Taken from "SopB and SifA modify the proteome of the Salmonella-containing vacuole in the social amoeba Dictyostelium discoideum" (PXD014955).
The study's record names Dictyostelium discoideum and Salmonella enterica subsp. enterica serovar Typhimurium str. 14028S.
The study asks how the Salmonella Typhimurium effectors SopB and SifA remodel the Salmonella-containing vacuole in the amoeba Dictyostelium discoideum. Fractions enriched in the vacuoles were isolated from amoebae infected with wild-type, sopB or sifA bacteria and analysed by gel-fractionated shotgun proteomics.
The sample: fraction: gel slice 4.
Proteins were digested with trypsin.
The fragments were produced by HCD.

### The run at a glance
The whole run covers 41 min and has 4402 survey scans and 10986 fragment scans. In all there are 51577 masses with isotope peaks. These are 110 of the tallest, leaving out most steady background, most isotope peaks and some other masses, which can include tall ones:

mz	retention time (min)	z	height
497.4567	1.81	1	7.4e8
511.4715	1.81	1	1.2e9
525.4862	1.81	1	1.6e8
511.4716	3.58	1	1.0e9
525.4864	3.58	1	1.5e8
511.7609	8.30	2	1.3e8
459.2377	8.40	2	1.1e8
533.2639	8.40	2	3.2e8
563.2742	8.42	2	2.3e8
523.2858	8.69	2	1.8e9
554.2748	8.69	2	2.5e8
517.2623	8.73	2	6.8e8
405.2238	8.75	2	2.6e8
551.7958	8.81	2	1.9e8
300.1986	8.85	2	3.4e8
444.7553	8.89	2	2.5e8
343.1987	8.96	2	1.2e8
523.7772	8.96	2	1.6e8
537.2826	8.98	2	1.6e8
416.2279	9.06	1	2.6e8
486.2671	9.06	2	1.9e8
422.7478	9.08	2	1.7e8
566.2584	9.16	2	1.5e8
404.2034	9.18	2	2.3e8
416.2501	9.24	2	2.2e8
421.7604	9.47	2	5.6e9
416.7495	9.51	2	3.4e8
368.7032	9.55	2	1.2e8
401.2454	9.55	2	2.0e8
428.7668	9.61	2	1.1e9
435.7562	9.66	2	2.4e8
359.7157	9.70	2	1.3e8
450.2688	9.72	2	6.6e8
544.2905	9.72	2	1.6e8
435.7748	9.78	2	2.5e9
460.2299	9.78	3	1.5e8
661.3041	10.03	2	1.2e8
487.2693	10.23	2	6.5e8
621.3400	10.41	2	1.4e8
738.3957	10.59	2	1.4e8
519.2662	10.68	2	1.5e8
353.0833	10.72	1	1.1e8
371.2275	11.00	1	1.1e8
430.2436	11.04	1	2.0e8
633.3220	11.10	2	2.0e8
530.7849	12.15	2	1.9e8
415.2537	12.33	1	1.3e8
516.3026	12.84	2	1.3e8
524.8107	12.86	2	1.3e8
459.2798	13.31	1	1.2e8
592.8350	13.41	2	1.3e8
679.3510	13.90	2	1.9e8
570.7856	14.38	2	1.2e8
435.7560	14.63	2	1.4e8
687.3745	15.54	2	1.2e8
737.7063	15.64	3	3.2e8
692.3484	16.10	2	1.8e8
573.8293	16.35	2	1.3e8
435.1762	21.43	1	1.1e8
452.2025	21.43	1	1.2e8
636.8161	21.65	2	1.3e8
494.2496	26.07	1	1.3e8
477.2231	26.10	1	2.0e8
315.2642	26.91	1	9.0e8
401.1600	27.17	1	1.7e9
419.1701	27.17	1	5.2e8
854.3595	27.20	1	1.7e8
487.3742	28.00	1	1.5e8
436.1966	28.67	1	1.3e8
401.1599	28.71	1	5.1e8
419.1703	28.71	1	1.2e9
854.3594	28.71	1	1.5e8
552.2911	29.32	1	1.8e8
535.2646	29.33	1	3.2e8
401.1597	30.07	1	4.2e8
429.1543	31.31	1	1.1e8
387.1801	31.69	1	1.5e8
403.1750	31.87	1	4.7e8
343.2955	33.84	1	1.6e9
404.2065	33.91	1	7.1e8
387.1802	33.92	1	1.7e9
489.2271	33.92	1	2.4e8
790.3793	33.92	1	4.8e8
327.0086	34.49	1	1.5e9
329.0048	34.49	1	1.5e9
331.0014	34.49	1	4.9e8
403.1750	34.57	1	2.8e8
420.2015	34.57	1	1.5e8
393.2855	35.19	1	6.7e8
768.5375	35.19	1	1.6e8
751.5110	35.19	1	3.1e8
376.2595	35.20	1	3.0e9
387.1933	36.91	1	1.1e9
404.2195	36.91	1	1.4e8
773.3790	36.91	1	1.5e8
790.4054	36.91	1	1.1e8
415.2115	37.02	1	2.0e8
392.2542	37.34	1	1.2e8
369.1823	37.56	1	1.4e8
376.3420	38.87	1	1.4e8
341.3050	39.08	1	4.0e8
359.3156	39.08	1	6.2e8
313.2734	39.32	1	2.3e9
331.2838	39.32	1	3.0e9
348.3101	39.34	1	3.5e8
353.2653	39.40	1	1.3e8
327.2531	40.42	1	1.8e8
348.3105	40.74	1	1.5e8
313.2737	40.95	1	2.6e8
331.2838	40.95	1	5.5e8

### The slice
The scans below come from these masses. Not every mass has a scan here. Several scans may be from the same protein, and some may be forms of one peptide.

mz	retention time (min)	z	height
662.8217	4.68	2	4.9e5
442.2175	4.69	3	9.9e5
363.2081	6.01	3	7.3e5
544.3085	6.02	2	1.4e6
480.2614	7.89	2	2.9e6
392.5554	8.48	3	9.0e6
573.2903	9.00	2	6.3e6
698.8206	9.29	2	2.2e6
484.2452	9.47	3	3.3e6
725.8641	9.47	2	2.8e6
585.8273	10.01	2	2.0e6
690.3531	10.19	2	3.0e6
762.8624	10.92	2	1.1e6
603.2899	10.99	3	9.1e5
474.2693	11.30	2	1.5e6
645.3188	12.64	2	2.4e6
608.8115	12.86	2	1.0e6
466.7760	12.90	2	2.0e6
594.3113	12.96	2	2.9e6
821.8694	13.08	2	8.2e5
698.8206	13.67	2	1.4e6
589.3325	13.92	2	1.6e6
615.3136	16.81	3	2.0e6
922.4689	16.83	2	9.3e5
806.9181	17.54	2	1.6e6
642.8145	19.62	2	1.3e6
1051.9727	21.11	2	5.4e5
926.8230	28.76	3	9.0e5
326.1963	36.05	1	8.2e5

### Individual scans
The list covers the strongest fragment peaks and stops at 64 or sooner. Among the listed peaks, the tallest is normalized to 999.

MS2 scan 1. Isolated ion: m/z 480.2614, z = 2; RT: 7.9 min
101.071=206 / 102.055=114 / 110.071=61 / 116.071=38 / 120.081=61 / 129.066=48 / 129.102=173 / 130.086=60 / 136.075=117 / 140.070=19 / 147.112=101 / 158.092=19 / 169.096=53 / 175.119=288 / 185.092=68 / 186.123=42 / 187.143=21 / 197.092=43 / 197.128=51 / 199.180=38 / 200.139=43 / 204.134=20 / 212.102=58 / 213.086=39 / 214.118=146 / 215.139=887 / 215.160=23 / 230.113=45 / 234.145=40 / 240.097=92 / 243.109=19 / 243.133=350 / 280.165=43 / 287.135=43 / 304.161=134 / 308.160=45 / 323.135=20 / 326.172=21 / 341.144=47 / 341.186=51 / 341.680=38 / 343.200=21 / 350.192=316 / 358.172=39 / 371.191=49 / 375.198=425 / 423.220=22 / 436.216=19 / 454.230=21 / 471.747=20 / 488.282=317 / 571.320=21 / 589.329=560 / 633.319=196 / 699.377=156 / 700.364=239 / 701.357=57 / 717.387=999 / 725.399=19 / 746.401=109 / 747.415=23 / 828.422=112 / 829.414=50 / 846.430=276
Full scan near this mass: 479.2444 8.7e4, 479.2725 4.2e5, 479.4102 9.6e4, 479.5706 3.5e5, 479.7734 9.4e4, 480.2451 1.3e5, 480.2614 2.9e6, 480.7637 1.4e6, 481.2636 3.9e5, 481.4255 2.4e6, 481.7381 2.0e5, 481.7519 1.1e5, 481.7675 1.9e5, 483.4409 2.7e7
Peak assignments: {"175.119": "y(1)", "304.161": "y(2)", "375.198": "y(3)", "488.282": "y(4)", "589.329": "y(5)", "717.387": "y(6)", "846.430": "y(7)", "243.133": "b(2)", "371.191": "b(3)", "158.092": "y(1)-NH3", "287.135": "y(2)-NH3", "358.172": "y(3)-NH3", "571.320": "y(5)-H2O", "699.377": "y(6)-H2O", "700.364": "y(6)-NH3", "350.192": "y(6)-H2O++", "828.422": "y(7)-H2O", "454.230": "b(4)-H2O", "215.139": "a(2)", "343.200": "a(3)", "471.747": "parent-NH3++", "212.102": "int. QT-H2O", "230.113": "int. QT", "101.071": "imm. Q", "102.055": "imm. E"}
Possible peptides:
- LEQTLAER, near certain

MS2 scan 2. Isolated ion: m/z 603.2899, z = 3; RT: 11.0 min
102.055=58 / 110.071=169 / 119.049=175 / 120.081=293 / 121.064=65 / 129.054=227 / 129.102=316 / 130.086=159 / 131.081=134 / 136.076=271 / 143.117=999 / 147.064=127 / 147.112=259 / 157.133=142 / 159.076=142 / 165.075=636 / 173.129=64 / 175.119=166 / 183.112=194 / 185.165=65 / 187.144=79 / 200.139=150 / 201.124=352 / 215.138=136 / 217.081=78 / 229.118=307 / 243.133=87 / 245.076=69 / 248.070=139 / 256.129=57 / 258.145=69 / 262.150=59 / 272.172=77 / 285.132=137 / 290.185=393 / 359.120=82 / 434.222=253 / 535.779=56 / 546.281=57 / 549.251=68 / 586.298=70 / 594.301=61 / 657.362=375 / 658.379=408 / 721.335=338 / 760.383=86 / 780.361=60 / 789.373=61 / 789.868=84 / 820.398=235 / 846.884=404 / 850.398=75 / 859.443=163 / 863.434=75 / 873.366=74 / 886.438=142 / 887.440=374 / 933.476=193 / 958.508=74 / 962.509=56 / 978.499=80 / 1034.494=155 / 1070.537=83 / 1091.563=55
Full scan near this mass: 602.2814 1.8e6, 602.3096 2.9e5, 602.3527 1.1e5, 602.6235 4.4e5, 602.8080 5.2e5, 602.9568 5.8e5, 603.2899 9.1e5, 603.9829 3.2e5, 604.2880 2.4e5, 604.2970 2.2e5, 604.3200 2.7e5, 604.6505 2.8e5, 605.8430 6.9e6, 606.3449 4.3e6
Peak assignments: {"147.112": "y(1)", "434.222": "y(4)", "549.251": "y(5)", "721.335": "y(7)", "820.398": "y(8)", "933.476": "y(9)", "1070.537": "y(10)", "535.779": "y(10)++", "586.298": "y(11)++", "789.373": "y(14)++", "846.884": "y(15)++", "229.118": "b(2)", "873.366": "b(7)", "129.102": "y(1)-H2O", "130.086": "y(1)-NH3", "258.145": "y(2)-H2O", "780.361": "y(14)-H2O++", "201.124": "a(2)", "359.120": "int. DEN", "102.055": "imm. E", "110.071": "imm. H", "136.076": "imm. Y", "789.868": "y(14)++ isotope"}
Possible peptides:
- IDENYTHLVATDGTEK via the M+2 peak, near certain

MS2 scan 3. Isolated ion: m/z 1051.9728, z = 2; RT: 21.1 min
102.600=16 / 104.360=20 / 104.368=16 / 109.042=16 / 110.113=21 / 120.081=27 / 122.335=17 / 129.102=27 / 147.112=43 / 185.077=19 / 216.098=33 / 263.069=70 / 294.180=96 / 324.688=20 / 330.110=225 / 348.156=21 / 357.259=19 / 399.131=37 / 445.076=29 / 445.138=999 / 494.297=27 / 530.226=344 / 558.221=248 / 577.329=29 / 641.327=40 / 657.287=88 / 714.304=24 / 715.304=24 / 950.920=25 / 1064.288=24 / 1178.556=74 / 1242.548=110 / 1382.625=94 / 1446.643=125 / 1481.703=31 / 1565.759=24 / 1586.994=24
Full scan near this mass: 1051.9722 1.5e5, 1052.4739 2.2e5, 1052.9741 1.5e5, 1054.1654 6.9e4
Peak assignments: {"147.112": "y(1)", "294.180": "y(2)", "494.297": "y(4)", "641.327": "y(5)", "1242.548": "y(10)", "1446.643": "y(12)", "330.110": "b(3)", "445.138": "b(4)", "558.221": "b(5)", "657.287": "b(6)", "714.304": "b(7)", "129.102": "y(1)-H2O", "577.329": "y(5)-CH4SO", "1178.556": "y(10)-CH4SO", "715.304": "y(12)-NH3++", "530.226": "a(5)", "216.098": "int. SQ", "263.069": "int. M(+15.99)D", "348.156": "int. M(+15.99)SI", "120.081": "imm. F"}
Possible peptides:
- (-17.03)-QAM(+15.99)DIVGFSQEEQM(+15.99)SIFK, near certain

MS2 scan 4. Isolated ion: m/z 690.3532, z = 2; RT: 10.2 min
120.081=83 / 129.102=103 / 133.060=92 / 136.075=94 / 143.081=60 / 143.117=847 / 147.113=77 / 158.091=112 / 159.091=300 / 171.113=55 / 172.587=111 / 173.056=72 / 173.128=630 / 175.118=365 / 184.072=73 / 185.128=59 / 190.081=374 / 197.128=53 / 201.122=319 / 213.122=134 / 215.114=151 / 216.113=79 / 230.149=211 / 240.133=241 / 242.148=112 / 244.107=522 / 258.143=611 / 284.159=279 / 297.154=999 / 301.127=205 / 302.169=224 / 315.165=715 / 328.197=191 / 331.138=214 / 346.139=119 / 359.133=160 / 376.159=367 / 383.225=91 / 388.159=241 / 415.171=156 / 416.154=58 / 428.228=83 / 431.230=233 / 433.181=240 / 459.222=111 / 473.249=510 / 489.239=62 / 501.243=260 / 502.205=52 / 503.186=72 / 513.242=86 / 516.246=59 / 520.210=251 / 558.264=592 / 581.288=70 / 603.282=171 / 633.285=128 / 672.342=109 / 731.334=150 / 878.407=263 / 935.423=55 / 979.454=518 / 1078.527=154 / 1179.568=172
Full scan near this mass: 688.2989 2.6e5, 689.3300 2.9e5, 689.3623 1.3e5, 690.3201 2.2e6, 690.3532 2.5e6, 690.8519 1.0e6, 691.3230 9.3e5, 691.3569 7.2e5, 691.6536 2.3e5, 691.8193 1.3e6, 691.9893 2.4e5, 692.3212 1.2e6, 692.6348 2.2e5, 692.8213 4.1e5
Peak assignments: {"175.118": "y(1)", "489.239": "y(4)", "603.282": "y(5)", "731.334": "y(6)", "878.407": "y(7)", "979.454": "y(8)", "1078.527": "y(9)", "1179.568": "y(10)", "201.122": "b(2)", "302.169": "b(3)", "158.091": "y(1)-NH3", "581.288": "y(10)-H2O++", "284.159": "b(3)-H2O", "383.225": "b(4)-H2O", "173.128": "a(2)", "120.081": "imm. F"}
Possible peptides:
- SITVTFQNGEQR, very likely

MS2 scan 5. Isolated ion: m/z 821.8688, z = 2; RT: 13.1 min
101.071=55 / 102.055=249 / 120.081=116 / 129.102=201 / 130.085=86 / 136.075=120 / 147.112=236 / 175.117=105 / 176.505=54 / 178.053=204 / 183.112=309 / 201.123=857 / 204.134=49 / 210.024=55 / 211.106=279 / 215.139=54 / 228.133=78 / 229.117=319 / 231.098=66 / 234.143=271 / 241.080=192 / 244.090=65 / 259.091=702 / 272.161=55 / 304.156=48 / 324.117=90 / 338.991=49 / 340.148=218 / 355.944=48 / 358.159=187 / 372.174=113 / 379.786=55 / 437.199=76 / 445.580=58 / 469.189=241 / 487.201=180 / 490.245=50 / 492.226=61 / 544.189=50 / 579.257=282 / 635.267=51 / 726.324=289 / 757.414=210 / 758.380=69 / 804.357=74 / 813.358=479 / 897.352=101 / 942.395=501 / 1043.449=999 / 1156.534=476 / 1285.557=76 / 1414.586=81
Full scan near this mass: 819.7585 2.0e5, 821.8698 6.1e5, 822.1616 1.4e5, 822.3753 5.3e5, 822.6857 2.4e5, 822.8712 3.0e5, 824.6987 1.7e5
Peak assignments: {"147.112": "y(1)", "234.143": "y(2)", "492.226": "y(4)", "579.257": "y(5)", "726.324": "y(6)", "813.358": "y(7)", "942.395": "y(8)", "1043.449": "y(9)", "1156.534": "y(10)", "1285.557": "y(11)", "229.117": "b(2)", "358.159": "b(3)", "487.201": "b(4)", "129.102": "y(1)-H2O", "130.085": "y(1)-NH3", "211.106": "b(2)-H2O", "340.148": "b(3)-H2O", "469.189": "b(4)-H2O", "102.055": "a(1)", "201.123": "a(2)", "215.139": "int. LT", "231.098": "int. TE", "241.080": "int. EE-H2O", "259.091": "int. EE", "372.174": "int. EEL", "120.081": "imm. F"}
Possible peptides:
- EVEELTESFSEESK, near certain

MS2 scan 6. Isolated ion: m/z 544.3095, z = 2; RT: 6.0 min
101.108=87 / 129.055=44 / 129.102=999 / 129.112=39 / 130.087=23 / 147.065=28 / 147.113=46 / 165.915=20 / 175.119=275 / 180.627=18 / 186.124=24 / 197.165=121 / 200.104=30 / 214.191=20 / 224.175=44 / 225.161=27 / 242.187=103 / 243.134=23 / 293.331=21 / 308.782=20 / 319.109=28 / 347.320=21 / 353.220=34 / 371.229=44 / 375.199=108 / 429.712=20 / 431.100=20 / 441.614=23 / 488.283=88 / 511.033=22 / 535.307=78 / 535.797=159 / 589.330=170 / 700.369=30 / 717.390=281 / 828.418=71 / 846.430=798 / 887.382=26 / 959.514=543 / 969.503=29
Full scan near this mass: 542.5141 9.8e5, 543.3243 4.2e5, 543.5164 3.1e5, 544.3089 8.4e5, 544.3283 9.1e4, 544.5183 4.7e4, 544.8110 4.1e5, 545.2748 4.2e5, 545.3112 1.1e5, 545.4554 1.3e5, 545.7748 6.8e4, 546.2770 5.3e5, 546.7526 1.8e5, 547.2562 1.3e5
Against scan 1, the neutral mass is about 128.10 Da heavier. Recurring here: scan 1's y(1), y(3), y(4), y(5), y(6) and y(7). Moved by the same mass: scan 1's b(2) to 371.229 (b(3) here).
Peak assignments: {"175.119": "y(1)", "375.199": "y(3)", "488.283": "y(4)", "589.330": "y(5)", "717.390": "y(6)", "846.430": "y(7)", "959.514": "y(8)", "242.187": "b(2)", "371.229": "b(3)", "700.369": "y(6)-NH3", "828.418": "y(7)-H2O", "224.175": "b(2)-H2O", "225.161": "b(2)-NH3", "353.220": "b(3)-H2O", "101.108": "a(1)", "214.191": "a(2)", "535.307": "parent-H2O++", "535.797": "parent-NH3++", "243.134": "int. LE"}
Possible peptides:
- KLEQTLAER, near certain

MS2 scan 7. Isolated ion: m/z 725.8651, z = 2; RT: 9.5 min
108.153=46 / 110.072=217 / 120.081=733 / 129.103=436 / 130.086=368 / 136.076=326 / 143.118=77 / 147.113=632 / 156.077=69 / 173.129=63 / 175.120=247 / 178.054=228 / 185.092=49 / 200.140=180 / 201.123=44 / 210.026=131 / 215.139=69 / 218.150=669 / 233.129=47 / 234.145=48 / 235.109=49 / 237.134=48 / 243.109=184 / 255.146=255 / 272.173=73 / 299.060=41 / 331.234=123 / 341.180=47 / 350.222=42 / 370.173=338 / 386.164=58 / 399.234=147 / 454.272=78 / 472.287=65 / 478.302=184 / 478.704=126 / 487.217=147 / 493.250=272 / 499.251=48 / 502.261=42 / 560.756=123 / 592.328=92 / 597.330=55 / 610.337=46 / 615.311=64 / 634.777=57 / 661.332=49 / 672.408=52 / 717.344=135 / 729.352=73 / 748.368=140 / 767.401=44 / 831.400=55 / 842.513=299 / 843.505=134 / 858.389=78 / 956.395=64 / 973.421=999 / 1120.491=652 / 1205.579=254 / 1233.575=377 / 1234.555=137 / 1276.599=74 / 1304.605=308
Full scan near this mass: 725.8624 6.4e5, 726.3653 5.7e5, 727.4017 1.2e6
Peak assignments: {"147.113": "y(1)", "218.150": "y(2)", "331.234": "y(3)", "478.302": "y(4)", "399.234": "b(3)", "615.311": "b(5)", "729.352": "b(6)", "858.389": "b(7)", "973.421": "b(8)", "487.217": "b(8)++", "1120.491": "b(9)", "1233.575": "b(10)", "1304.605": "b(11)", "129.103": "y(1)-H2O", "130.086": "y(1)-NH3", "200.140": "y(2)-H2O", "201.123": "y(2)-NH3", "1276.599": "y(11)-H2O", "956.395": "b(8)-NH3", "478.704": "b(8)-NH3++", "1205.579": "a(10)", "717.344": "parent-NH3++", "120.081": "imm. F"}
Possible peptides:
- RLESENEDFLAK, near certain

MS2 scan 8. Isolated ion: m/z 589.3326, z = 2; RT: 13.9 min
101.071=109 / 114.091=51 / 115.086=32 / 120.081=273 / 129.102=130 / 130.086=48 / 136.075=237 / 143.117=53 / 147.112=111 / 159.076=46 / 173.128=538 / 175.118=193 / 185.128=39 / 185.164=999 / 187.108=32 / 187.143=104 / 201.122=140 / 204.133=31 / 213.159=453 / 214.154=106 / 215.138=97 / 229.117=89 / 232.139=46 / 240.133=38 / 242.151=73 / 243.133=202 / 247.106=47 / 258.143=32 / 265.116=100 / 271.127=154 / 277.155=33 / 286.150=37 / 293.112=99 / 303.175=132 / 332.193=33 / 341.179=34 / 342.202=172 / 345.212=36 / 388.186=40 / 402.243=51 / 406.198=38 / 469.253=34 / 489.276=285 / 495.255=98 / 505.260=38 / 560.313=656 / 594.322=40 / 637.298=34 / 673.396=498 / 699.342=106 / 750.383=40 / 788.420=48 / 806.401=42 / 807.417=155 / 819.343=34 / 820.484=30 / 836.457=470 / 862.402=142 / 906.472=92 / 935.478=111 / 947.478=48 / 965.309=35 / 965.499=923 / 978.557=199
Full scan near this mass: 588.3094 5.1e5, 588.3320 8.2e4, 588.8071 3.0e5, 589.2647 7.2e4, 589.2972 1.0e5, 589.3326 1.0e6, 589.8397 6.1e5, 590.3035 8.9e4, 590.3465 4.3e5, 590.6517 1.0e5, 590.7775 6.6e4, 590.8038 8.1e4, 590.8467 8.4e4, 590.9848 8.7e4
Peak assignments: {"175.118": "y(1)", "232.139": "y(2)", "303.175": "y(3)", "402.243": "y(4)", "489.276": "y(5)", "560.313": "y(6)", "673.396": "y(7)", "836.457": "y(8)", "965.499": "y(9)", "213.159": "b(2)", "342.202": "b(3)", "505.260": "b(4)", "286.150": "y(3)-NH3", "947.478": "y(9)-H2O", "185.164": "a(2)", "159.076": "int. AS", "185.128": "int. LA", "187.108": "int. SV", "215.138": "int. IQ(+0.98)-CO", "240.133": "int. ASV-H2O", "243.133": "int. IQ(+0.98)", "258.143": "int. ASV", "265.116": "int. Q(+0.98)Y-CO", "277.155": "int. YL", "293.112": "int. Q(+0.98)Y", "406.198": "int. IQ(+0.98)Y", "136.075": "imm. Y"}
Possible peptides:
- VIQ(+0.98)YLASVAGR, near certain

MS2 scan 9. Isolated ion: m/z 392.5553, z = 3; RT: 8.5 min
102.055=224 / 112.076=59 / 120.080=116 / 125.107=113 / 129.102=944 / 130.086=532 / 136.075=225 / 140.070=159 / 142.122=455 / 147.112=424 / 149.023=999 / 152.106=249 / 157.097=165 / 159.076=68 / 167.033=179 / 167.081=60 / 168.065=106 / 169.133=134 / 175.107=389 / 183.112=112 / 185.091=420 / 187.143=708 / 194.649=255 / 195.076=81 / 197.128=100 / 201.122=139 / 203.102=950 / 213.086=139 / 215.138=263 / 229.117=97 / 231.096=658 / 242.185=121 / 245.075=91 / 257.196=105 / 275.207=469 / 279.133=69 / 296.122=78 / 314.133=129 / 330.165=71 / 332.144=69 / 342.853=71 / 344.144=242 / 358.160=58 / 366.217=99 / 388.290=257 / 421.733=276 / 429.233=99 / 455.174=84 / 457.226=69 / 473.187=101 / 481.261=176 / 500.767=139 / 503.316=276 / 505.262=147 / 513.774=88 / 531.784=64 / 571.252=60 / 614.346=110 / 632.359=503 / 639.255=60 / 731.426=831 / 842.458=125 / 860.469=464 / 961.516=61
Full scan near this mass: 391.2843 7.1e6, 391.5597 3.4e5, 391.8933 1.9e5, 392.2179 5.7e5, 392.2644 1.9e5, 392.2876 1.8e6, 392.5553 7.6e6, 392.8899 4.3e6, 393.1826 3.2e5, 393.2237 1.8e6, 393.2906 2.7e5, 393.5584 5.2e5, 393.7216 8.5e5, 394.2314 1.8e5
Peak assignments: {"147.112": "y(1)", "275.207": "y(2)", "388.290": "y(3)", "194.649": "y(3)++", "503.316": "y(4)", "632.359": "y(5)", "731.426": "y(6)", "366.217": "y(6)++", "860.469": "y(7)", "961.516": "y(8)", "481.261": "y(8)++", "531.784": "y(9)++", "215.138": "b(2)", "129.102": "y(1)-H2O", "130.086": "y(1)-NH3", "257.196": "y(2)-H2O", "614.346": "y(5)-H2O", "842.458": "y(7)-H2O", "421.733": "y(7)-H2O++", "197.128": "b(2)-H2O", "187.143": "a(2)", "314.133": "int. TTE-H2O", "330.165": "int. TEV", "332.144": "int. TTE", "344.144": "int. VED", "358.160": "int. EVE", "457.226": "int. VEDI", "473.187": "int. EVED", "102.055": "imm. E"}
Possible peptides:
- LTTEVEDIKK, near certain

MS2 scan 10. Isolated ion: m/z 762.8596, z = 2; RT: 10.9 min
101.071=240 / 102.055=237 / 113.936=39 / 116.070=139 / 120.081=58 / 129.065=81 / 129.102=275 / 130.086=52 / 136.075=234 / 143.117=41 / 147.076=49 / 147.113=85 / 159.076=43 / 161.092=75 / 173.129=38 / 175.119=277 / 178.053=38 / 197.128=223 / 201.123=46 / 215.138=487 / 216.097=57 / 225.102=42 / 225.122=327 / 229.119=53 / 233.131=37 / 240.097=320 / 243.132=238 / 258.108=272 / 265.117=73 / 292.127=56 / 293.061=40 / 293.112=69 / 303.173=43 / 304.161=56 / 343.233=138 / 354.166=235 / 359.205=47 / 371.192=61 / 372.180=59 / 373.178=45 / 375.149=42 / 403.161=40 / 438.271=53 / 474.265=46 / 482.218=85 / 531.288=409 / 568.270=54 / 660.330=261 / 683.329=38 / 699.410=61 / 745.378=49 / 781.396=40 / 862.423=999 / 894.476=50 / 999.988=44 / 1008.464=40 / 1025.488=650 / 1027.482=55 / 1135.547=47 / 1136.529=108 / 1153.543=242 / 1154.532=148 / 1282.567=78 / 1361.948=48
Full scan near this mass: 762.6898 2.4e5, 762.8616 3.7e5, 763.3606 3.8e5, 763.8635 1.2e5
Peak assignments: {"175.119": "y(1)", "304.161": "y(2)", "474.265": "y(4)", "531.288": "y(5)", "660.330": "y(6)", "862.423": "y(8)", "1025.488": "y(9)", "1153.543": "y(10)", "243.132": "b(2)", "372.180": "b(3)", "1008.464": "y(9)-NH3", "1135.547": "y(10)-H2O", "1136.529": "y(10)-NH3", "568.270": "y(10)-H2O++", "225.122": "b(2)-H2O", "354.166": "b(3)-H2O", "482.218": "b(4)-H2O", "102.055": "a(1)", "215.138": "a(2)", "240.097": "int. EQ-H2O", "258.108": "int. EQ", "265.117": "int. YT", "292.127": "int. QY", "371.192": "int. LEQ", "101.071": "imm. Q", "136.075": "imm. Y"}
Possible peptides:
- ELEQYTTEGGLER, near certain

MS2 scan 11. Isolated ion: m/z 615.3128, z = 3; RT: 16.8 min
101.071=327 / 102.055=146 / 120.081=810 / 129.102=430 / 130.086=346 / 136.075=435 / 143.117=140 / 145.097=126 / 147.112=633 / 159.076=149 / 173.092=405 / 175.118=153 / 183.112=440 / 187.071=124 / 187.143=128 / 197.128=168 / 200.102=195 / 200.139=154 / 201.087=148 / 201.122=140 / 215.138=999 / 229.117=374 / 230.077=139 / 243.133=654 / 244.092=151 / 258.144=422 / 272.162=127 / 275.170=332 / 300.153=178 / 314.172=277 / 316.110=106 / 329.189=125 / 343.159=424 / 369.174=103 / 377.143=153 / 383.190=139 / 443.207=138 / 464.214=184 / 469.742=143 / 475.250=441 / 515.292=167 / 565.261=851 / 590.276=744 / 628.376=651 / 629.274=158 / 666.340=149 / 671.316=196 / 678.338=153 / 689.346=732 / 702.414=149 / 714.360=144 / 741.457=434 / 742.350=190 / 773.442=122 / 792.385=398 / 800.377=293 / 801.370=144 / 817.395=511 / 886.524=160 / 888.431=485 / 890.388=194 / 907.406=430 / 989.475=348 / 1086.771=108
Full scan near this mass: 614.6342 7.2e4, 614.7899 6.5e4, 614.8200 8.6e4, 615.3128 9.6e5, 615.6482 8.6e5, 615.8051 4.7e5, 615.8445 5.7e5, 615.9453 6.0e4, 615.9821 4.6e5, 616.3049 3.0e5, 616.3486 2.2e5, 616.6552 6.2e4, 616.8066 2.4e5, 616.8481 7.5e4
Peak assignments: {"147.112": "y(1)", "275.170": "y(2)", "475.250": "y(4)", "590.276": "y(5)", "689.346": "y(6)", "817.395": "y(7)", "888.431": "y(8)", "989.475": "y(9)", "243.133": "b(2)", "314.172": "b(3)", "443.207": "b(4)", "671.316": "b(6)", "742.350": "b(7)", "129.102": "y(1)-H2O", "130.086": "y(1)-NH3", "258.144": "y(2)-NH3", "800.377": "y(7)-NH3", "792.385": "y(15)-H2O++", "215.138": "a(2)", "714.360": "a(7)", "145.097": "int. TA-CO", "159.076": "int. DA-CO", "173.092": "int. TA", "187.071": "int. DA", "200.102": "int. AQ", "201.087": "int. EA", "201.122": "int. ID-CO", "229.117": "int. ID", "300.153": "int. IDA", "316.110": "int. DAE", "343.159": "int. QVD", "101.071": "imm. Q", "102.055": "imm. E"}
Possible peptides:
- LEAEIDALTAQVDAEQK, near certain
Likely interfering peptide: FDNLILSVPGR [z=2] - y(1) 175.118, y(3) 329.189, b(3) 377.143, y(5) 515.292, y(6) 628.376, y(7) 741.457

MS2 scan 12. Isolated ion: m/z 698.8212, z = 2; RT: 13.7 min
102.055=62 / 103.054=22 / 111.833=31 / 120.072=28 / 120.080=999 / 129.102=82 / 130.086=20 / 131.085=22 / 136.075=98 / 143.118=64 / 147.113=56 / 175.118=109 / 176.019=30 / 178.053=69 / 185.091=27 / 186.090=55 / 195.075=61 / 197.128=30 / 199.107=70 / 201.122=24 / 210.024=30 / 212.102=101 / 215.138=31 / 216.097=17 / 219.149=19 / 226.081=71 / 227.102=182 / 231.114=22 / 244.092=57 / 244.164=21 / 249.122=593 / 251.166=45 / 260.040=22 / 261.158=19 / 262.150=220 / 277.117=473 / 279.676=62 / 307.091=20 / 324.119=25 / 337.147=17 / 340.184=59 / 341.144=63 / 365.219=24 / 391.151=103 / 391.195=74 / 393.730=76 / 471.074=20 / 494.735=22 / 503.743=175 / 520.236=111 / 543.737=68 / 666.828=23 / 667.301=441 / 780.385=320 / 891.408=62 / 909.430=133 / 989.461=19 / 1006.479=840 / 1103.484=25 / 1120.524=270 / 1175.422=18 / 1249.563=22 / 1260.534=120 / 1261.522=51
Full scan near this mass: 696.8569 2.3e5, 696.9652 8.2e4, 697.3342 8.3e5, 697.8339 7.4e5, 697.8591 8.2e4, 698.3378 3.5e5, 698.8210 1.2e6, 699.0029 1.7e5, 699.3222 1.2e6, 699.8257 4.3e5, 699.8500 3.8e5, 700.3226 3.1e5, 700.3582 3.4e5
Peak assignments: {"175.118": "y(1)", "262.150": "y(2)", "391.195": "y(3)", "520.236": "y(4)", "667.301": "y(5)", "780.385": "y(6)", "909.430": "y(7)", "1006.479": "y(8)", "503.743": "y(8)++", "1120.524": "y(9)", "1249.563": "y(10)", "277.117": "b(2)", "891.408": "y(7)-H2O", "989.461": "y(8)-NH3", "494.735": "y(8)-H2O++", "249.122": "a(2)", "199.107": "int. PE-CO", "212.102": "int. NP", "216.097": "int. EN-CO", "226.081": "int. EN-H2O", "227.102": "int. PE", "244.092": "int. EN", "261.158": "int. IF", "340.184": "int. PEI", "341.144": "int. ENP", "102.055": "imm. E", "120.080": "imm. F"}
Possible peptides:
- FENPEIFEESR, near certain

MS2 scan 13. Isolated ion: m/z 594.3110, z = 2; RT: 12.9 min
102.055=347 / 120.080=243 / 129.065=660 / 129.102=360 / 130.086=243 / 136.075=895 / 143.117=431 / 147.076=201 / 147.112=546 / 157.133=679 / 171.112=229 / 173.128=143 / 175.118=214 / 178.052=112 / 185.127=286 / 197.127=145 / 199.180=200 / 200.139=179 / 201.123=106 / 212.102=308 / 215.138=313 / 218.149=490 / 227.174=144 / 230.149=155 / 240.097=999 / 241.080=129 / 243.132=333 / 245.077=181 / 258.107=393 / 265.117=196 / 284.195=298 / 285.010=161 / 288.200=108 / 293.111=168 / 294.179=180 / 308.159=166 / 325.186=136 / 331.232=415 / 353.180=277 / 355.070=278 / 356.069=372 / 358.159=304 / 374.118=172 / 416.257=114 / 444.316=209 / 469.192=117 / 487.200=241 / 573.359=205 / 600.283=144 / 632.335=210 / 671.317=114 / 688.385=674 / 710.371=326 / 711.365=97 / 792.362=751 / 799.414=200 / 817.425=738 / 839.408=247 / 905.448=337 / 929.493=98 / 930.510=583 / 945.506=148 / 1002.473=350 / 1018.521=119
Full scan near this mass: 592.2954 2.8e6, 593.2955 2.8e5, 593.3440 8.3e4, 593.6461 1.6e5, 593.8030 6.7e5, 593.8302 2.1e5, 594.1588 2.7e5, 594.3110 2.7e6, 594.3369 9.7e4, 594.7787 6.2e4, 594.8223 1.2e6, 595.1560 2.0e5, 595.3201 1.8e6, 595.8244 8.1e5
Peak assignments: {"147.112": "y(1)", "218.149": "y(2)", "331.232": "y(3)", "444.316": "y(4)", "573.359": "y(5)", "688.385": "y(6)", "817.425": "y(7)", "930.510": "y(8)", "258.107": "b(2)", "129.102": "y(1)-H2O", "130.086": "y(1)-NH3", "200.139": "y(2)-H2O", "201.123": "y(2)-NH3", "799.414": "y(7)-H2O", "240.097": "b(2)-H2O", "241.080": "b(2)-NH3", "353.180": "b(3)-H2O", "102.055": "a(1)", "358.159": "int. LED", "374.118": "int. EDE", "487.200": "int. LEDE"}
Possible peptides:
- EQLEDEILAK, near certain
Likely interfering peptide: GILIC(+57.02)TDVAAR [z=2] - b(2) 171.112, y(1) 175.118, b(3) 284.195, y(4) 416.257, y(6) 632.335, y(7) 792.362, y(8) 905.448

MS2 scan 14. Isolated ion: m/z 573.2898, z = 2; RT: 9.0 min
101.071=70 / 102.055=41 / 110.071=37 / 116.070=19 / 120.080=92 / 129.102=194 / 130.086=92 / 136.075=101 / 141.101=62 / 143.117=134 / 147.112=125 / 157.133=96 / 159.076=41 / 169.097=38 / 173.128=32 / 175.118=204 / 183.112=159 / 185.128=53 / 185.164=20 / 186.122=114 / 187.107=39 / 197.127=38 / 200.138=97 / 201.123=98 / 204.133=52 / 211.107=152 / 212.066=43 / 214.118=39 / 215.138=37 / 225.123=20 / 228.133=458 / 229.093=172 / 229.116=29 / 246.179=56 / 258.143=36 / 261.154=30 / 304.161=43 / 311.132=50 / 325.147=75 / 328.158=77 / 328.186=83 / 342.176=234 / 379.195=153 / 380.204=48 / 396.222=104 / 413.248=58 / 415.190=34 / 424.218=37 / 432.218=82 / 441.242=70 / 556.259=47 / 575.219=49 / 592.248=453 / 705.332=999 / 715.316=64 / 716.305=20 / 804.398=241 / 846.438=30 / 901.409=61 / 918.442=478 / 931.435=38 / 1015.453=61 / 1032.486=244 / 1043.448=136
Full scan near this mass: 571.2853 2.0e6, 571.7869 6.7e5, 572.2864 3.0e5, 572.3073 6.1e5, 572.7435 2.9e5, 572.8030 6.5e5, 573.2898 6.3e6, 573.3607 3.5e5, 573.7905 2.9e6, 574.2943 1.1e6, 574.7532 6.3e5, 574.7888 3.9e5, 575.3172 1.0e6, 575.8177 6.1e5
Peak assignments: {"175.118": "y(1)", "304.161": "y(2)", "432.218": "y(3)", "592.248": "y(4)", "705.332": "y(5)", "804.398": "y(6)", "918.442": "y(7)", "1032.486": "y(8)", "228.133": "b(2)", "342.176": "b(3)", "441.242": "b(4)", "415.190": "y(3)-NH3", "575.219": "y(4)-NH3", "901.409": "y(7)-NH3", "1015.453": "y(8)-NH3", "211.107": "b(2)-NH3", "325.147": "b(3)-NH3", "424.218": "b(4)-NH3", "200.138": "a(2)", "413.248": "a(4)", "186.122": "int. NV-CO", "214.118": "int. NV", "229.093": "int. NN", "328.158": "int. NNV", "101.071": "imm. Q", "102.055": "imm. E"}
Possible peptides:
- INNVLC(+57.02)QER, near certain

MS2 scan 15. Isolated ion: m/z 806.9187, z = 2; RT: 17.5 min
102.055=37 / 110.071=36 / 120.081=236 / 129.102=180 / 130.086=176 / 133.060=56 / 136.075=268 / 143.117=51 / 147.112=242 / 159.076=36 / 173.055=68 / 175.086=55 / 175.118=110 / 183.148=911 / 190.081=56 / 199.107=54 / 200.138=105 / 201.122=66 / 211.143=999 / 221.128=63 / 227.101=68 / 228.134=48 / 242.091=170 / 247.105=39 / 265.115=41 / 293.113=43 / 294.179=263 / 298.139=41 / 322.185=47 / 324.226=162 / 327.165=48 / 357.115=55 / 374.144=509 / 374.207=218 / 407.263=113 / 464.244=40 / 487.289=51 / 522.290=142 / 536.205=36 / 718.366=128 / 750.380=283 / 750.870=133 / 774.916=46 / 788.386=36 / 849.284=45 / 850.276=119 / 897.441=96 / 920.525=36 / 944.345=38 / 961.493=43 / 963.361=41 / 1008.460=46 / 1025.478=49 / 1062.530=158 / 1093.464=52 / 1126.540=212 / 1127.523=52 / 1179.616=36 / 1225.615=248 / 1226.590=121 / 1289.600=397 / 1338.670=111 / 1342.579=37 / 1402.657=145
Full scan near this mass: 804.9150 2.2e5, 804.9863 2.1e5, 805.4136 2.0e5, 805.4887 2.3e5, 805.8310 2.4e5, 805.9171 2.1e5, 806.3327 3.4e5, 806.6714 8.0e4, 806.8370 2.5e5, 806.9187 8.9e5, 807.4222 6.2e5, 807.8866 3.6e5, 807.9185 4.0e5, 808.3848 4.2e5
Peak assignments: {"147.112": "y(1)", "294.179": "y(2)", "407.263": "y(3)", "522.290": "y(4)", "897.441": "y(7)", "1126.540": "y(9)", "1289.600": "y(10)", "750.380": "y(12)++", "211.143": "b(2)", "324.226": "b(3)", "487.289": "b(4)", "129.102": "y(1)-H2O", "130.086": "y(1)-NH3", "961.493": "y(8)-CH4SO", "1008.460": "y(8)-NH3", "183.148": "a(2)", "774.916": "parent-CH4SO++", "247.105": "int. YT-H2O", "265.115": "int. YT", "374.207": "int. PIY", "102.055": "imm. E", "120.081": "imm. F", "136.075": "imm. Y"}
Possible peptides:
- IPIYTQEM(+15.99)VDIFK, near certain

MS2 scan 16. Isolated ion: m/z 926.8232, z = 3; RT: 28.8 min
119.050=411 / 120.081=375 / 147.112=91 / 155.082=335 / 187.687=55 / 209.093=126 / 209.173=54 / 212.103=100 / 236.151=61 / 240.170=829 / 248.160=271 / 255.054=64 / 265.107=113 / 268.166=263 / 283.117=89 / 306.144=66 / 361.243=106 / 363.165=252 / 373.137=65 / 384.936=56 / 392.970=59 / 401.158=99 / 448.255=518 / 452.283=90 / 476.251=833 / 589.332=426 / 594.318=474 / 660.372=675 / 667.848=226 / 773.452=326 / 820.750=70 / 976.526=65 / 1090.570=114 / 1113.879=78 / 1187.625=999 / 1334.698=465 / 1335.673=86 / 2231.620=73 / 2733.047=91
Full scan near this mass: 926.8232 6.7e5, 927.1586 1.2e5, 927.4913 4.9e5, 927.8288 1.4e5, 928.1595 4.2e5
Peak assignments: {"147.112": "y(1)", "248.160": "y(2)", "361.243": "y(3)", "976.526": "y(9)", "1090.570": "y(10)", "1187.625": "y(11)", "594.318": "y(11)++", "1334.698": "y(12)", "667.848": "y(12)++", "209.093": "b(2)", "306.144": "b(3)", "363.165": "b(4)", "476.251": "b(5)", "589.332": "b(6)", "660.372": "b(7)", "773.452": "b(8)", "448.255": "a(5)", "155.082": "int. PG", "212.103": "int. PN", "268.166": "int. PGI", "373.137": "int. DEQ", "452.283": "int. PGILA", "120.081": "imm. F"}
Possible peptides:
- (-17.03)-QPPGILALLDEQSVFPNATDNTLITK, near certain

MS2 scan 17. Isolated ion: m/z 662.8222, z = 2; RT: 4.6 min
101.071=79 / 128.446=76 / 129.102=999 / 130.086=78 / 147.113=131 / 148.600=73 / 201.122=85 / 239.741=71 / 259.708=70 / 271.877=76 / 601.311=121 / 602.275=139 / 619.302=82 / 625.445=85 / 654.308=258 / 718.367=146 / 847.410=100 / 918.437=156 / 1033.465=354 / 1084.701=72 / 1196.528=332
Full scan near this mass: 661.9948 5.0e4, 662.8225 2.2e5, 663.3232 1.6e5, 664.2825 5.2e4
Peak assignments: {"147.113": "y(1)", "619.302": "y(5)", "718.367": "y(6)", "847.410": "y(7)", "918.437": "y(8)", "1033.465": "y(9)", "1196.528": "y(10)", "129.102": "y(1)-H2O", "130.086": "y(1)-NH3", "602.275": "y(5)-NH3", "654.308": "parent-NH3++", "101.071": "imm. Q"}
Possible peptides:
- KYDAEVEQNTK, near certain

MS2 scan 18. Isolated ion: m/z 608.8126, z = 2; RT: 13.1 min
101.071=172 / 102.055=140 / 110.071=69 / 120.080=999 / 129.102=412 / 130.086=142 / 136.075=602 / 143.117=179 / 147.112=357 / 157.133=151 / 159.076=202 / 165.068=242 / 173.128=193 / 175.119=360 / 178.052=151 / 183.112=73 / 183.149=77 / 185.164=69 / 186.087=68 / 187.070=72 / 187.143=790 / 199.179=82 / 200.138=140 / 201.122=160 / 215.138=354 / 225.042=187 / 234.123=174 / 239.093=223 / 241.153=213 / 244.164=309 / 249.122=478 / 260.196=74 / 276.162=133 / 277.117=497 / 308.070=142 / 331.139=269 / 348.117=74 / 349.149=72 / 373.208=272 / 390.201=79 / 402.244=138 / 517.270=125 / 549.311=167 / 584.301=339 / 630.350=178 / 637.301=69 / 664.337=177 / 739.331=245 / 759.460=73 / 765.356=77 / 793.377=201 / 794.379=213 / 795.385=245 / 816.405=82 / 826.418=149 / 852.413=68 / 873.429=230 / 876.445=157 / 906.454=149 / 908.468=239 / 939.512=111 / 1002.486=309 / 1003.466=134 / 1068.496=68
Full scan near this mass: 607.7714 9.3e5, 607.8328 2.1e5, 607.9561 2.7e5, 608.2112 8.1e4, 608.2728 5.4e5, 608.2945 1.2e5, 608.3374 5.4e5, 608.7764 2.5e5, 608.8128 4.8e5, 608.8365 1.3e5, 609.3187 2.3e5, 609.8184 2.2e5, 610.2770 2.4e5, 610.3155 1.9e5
Peak assignments: {"175.119": "y(1)", "402.244": "y(3)", "517.270": "y(4)", "630.350": "y(5)", "816.405": "y(6)", "873.429": "y(7)", "1002.486": "y(8)", "215.138": "b(2)", "187.143": "a(2)", "102.055": "imm. E"}
Possible peptides:
- TLEGE(+57.02)IDNLR, likely

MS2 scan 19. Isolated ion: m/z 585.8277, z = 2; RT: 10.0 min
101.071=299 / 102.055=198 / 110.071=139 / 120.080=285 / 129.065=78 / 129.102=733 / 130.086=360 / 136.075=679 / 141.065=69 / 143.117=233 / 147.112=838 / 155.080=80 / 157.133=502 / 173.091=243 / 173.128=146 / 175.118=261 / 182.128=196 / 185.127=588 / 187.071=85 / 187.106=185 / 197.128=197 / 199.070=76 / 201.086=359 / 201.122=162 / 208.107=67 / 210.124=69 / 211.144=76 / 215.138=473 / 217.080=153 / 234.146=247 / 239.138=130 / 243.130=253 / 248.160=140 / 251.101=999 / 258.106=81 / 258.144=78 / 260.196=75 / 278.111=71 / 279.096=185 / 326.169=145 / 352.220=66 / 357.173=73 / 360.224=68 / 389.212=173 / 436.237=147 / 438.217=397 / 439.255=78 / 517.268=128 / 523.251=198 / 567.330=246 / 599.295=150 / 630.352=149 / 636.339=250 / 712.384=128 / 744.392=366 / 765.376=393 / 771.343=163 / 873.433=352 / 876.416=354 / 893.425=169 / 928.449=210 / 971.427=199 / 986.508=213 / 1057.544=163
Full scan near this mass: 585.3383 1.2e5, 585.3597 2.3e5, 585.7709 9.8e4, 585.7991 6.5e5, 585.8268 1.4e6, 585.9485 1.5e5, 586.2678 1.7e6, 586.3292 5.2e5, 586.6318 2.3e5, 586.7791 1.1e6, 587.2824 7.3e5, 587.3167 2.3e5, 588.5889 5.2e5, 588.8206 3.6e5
Peak assignments: {"147.112": "y(1)", "389.212": "y(3)", "517.268": "y(4)", "630.352": "y(5)", "744.392": "y(6)", "873.433": "y(7)", "986.508": "y(8)", "1057.544": "y(9)", "185.127": "b(2)", "129.102": "y(1)-H2O", "130.086": "y(1)-NH3", "258.144": "y(2)-NH3", "157.133": "a(2)", "357.173": "int. LEN", "101.071": "imm. Q", "102.055": "imm. E"}
Possible peptides:
- LALENLQNQK, near certain

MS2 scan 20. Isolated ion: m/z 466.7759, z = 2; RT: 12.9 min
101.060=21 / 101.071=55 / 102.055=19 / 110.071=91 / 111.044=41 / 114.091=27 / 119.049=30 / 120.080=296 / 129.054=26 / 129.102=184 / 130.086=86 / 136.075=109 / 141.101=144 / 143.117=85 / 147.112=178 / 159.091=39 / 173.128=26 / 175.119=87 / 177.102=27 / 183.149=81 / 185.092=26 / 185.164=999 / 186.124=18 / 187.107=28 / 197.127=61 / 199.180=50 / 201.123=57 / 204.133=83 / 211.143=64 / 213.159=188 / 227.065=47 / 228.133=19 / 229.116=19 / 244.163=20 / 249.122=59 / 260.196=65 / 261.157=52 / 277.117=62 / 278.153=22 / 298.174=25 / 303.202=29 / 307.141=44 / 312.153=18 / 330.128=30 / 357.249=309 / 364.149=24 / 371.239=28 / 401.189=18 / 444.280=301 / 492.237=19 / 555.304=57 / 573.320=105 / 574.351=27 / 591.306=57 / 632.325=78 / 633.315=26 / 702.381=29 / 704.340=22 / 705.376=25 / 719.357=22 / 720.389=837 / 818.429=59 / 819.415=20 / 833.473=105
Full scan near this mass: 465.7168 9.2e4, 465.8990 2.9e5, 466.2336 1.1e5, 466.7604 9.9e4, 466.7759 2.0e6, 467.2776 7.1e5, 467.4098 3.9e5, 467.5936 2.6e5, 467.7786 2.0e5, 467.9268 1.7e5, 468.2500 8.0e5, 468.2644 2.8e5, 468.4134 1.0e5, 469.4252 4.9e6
Peak assignments: {"147.112": "y(1)", "260.196": "y(2)", "357.249": "y(3)", "444.280": "y(4)", "573.320": "y(5)", "720.389": "y(6)", "833.473": "y(7)", "213.159": "b(2)", "129.102": "y(1)-H2O", "130.086": "y(1)-NH3", "702.381": "y(6)-H2O", "185.164": "a(2)", "183.149": "int. PI-CO", "185.092": "int. SP", "211.143": "int. PI", "249.122": "int. FE-CO", "261.157": "int. IF", "277.117": "int. FE", "298.174": "int. SPI", "364.149": "int. FES", "102.055": "imm. E", "120.080": "imm. F"}
Possible peptides:
- VIFESPIK, near certain

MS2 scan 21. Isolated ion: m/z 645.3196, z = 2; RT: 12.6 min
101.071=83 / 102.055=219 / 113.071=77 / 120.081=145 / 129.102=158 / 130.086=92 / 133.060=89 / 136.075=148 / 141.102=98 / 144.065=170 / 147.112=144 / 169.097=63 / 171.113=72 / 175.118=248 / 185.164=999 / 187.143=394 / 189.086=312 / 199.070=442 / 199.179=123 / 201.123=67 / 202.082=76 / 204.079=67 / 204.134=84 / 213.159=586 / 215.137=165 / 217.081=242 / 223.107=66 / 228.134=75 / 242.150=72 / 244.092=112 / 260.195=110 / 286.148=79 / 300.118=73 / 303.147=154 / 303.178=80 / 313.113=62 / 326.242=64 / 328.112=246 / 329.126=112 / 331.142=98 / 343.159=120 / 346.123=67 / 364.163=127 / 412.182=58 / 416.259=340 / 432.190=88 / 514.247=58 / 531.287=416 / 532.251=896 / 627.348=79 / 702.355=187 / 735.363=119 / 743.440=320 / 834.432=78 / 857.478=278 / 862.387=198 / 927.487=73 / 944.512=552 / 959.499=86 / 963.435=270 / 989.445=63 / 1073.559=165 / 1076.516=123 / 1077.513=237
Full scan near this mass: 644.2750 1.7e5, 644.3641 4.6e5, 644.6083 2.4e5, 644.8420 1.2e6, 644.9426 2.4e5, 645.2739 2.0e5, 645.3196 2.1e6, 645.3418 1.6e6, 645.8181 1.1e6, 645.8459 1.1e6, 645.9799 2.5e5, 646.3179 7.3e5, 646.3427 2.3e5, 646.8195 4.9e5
Peak assignments: {"175.118": "y(1)", "303.178": "y(2)", "416.259": "y(3)", "531.287": "y(4)", "743.440": "y(6)", "857.478": "y(7)", "944.512": "y(8)", "1073.559": "y(9)", "217.081": "b(2)", "346.123": "b(3)", "286.148": "y(2)-NH3", "627.348": "y(5)-NH3", "927.487": "y(8)-NH3", "199.070": "b(2)-H2O", "328.112": "b(3)-H2O", "189.086": "a(2)", "101.071": "imm. Q", "102.055": "imm. E"}
Possible peptides:
- DTESNVLDLQR, near certain

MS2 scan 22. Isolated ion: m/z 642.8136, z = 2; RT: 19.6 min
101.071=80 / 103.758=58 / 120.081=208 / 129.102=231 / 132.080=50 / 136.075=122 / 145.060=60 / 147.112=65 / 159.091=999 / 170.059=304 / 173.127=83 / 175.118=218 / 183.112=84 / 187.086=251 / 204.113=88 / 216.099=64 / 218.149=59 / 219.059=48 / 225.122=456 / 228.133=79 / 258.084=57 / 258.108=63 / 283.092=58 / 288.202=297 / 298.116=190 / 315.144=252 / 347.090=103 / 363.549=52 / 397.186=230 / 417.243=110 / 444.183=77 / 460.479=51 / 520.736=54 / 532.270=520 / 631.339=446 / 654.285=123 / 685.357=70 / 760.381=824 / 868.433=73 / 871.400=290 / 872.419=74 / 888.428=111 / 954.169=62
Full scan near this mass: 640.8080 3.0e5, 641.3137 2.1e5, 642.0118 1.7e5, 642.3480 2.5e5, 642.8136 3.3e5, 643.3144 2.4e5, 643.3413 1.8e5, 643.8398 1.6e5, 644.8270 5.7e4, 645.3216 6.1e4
Peak assignments: {"175.118": "y(1)", "288.202": "y(2)", "417.243": "y(3)", "532.270": "y(4)", "631.339": "y(5)", "760.381": "y(6)", "397.186": "b(3)", "654.285": "b(5)", "183.112": "a(2)", "258.108": "int. QE", "315.144": "int. WQ", "444.183": "int. WQE", "101.071": "imm. Q", "159.091": "imm. W"}
Possible peptides:
- (-17.03)-QVWQEVDELR, near certain

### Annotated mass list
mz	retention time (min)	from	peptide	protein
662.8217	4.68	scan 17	KYDAEVEQNTK	mhcA
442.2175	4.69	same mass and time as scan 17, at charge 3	KYDAEVEQNTK	mhcA
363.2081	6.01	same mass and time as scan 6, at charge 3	KLEQTLAER	mhcA
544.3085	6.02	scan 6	KLEQTLAER	mhcA
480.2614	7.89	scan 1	LEQTLAER	mhcA
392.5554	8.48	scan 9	LTTEVEDIKK	mhcA
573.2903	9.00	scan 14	INNVLC(+57.02)QER	mhcA
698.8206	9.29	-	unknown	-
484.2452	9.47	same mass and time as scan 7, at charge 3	RLESENEDFLAK	mhcA
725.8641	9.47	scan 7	RLESENEDFLAK	mhcA
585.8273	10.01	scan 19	LALENLQNQK	mhcA
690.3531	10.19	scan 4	SITVTFQNGEQR	GP138A (or a close relative)
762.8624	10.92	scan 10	ELEQYTTEGGLER	Uncharacterized protein (Q54QA4)
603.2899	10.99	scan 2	IDENYTHLVATDGTEK via the M+2 peak	GP138A
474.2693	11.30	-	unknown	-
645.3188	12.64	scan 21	DTESNVLDLQR	mhcA
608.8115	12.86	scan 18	TLEGE(+57.02)IDNLR (uncertain)	mhcA, if the peptide is right
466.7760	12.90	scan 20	VIFESPIK	GP138A
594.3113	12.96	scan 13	EQLEDEILAK	mhcA
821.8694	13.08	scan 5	EVEELTESFSEESK	mhcA
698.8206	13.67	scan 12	FENPEIFEESR	Uncharacterized protein (Q54QA4)
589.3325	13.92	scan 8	VIQ(+0.98)YLASVAGR	mhcA
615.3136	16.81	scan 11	LEAEIDALTAQVDAEQK	mhcA
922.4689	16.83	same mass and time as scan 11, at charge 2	LEAEIDALTAQVDAEQK	mhcA
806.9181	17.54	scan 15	IPIYTQEM(+15.99)VDIFK	mhcA
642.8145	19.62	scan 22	(-17.03)-QVWQEVDELR	mhcA
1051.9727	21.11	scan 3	(-17.03)-QAM(+15.99)DIVGFSQEEQM(+15.99)SIFK	mhcA
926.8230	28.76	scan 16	(-17.03)-QPPGILALLDEQSVFPNATDNTLITK	mhcA
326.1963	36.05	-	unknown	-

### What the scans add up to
- Scans 1, 3, 5, 6, 7, 8, 9, 11, 13, 14, 15, 16, 17, 19, 21 and 22: 16 peptides of Myosin-2 heavy chain (mhcA, P08799). These scans cover residues 132-144, 192-202, 329-346, 437-445, 521-546, 860-870, 912-921, 983-996, 1621-1629, 1647-1656, 1685-1694, 1732-1752, 1787-1798 and 1984-2000 of its 2116 residues. Scan 18 may belong here too.
- Scans 2, 4 and 20: 3 peptides of Cell surface glycoprotein gp138A (GP138A, P34115). These scans cover residues 152-159, 432-447 and 484-495 of its 730 residues. 1 of the peptides could also come from a close relative.
- Scans 10 and 12: 2 peptides of Uncharacterized protein (DDB_G0283973, Q54QA4). These scans cover residues 338-348 and 513-525 of its 717 residues.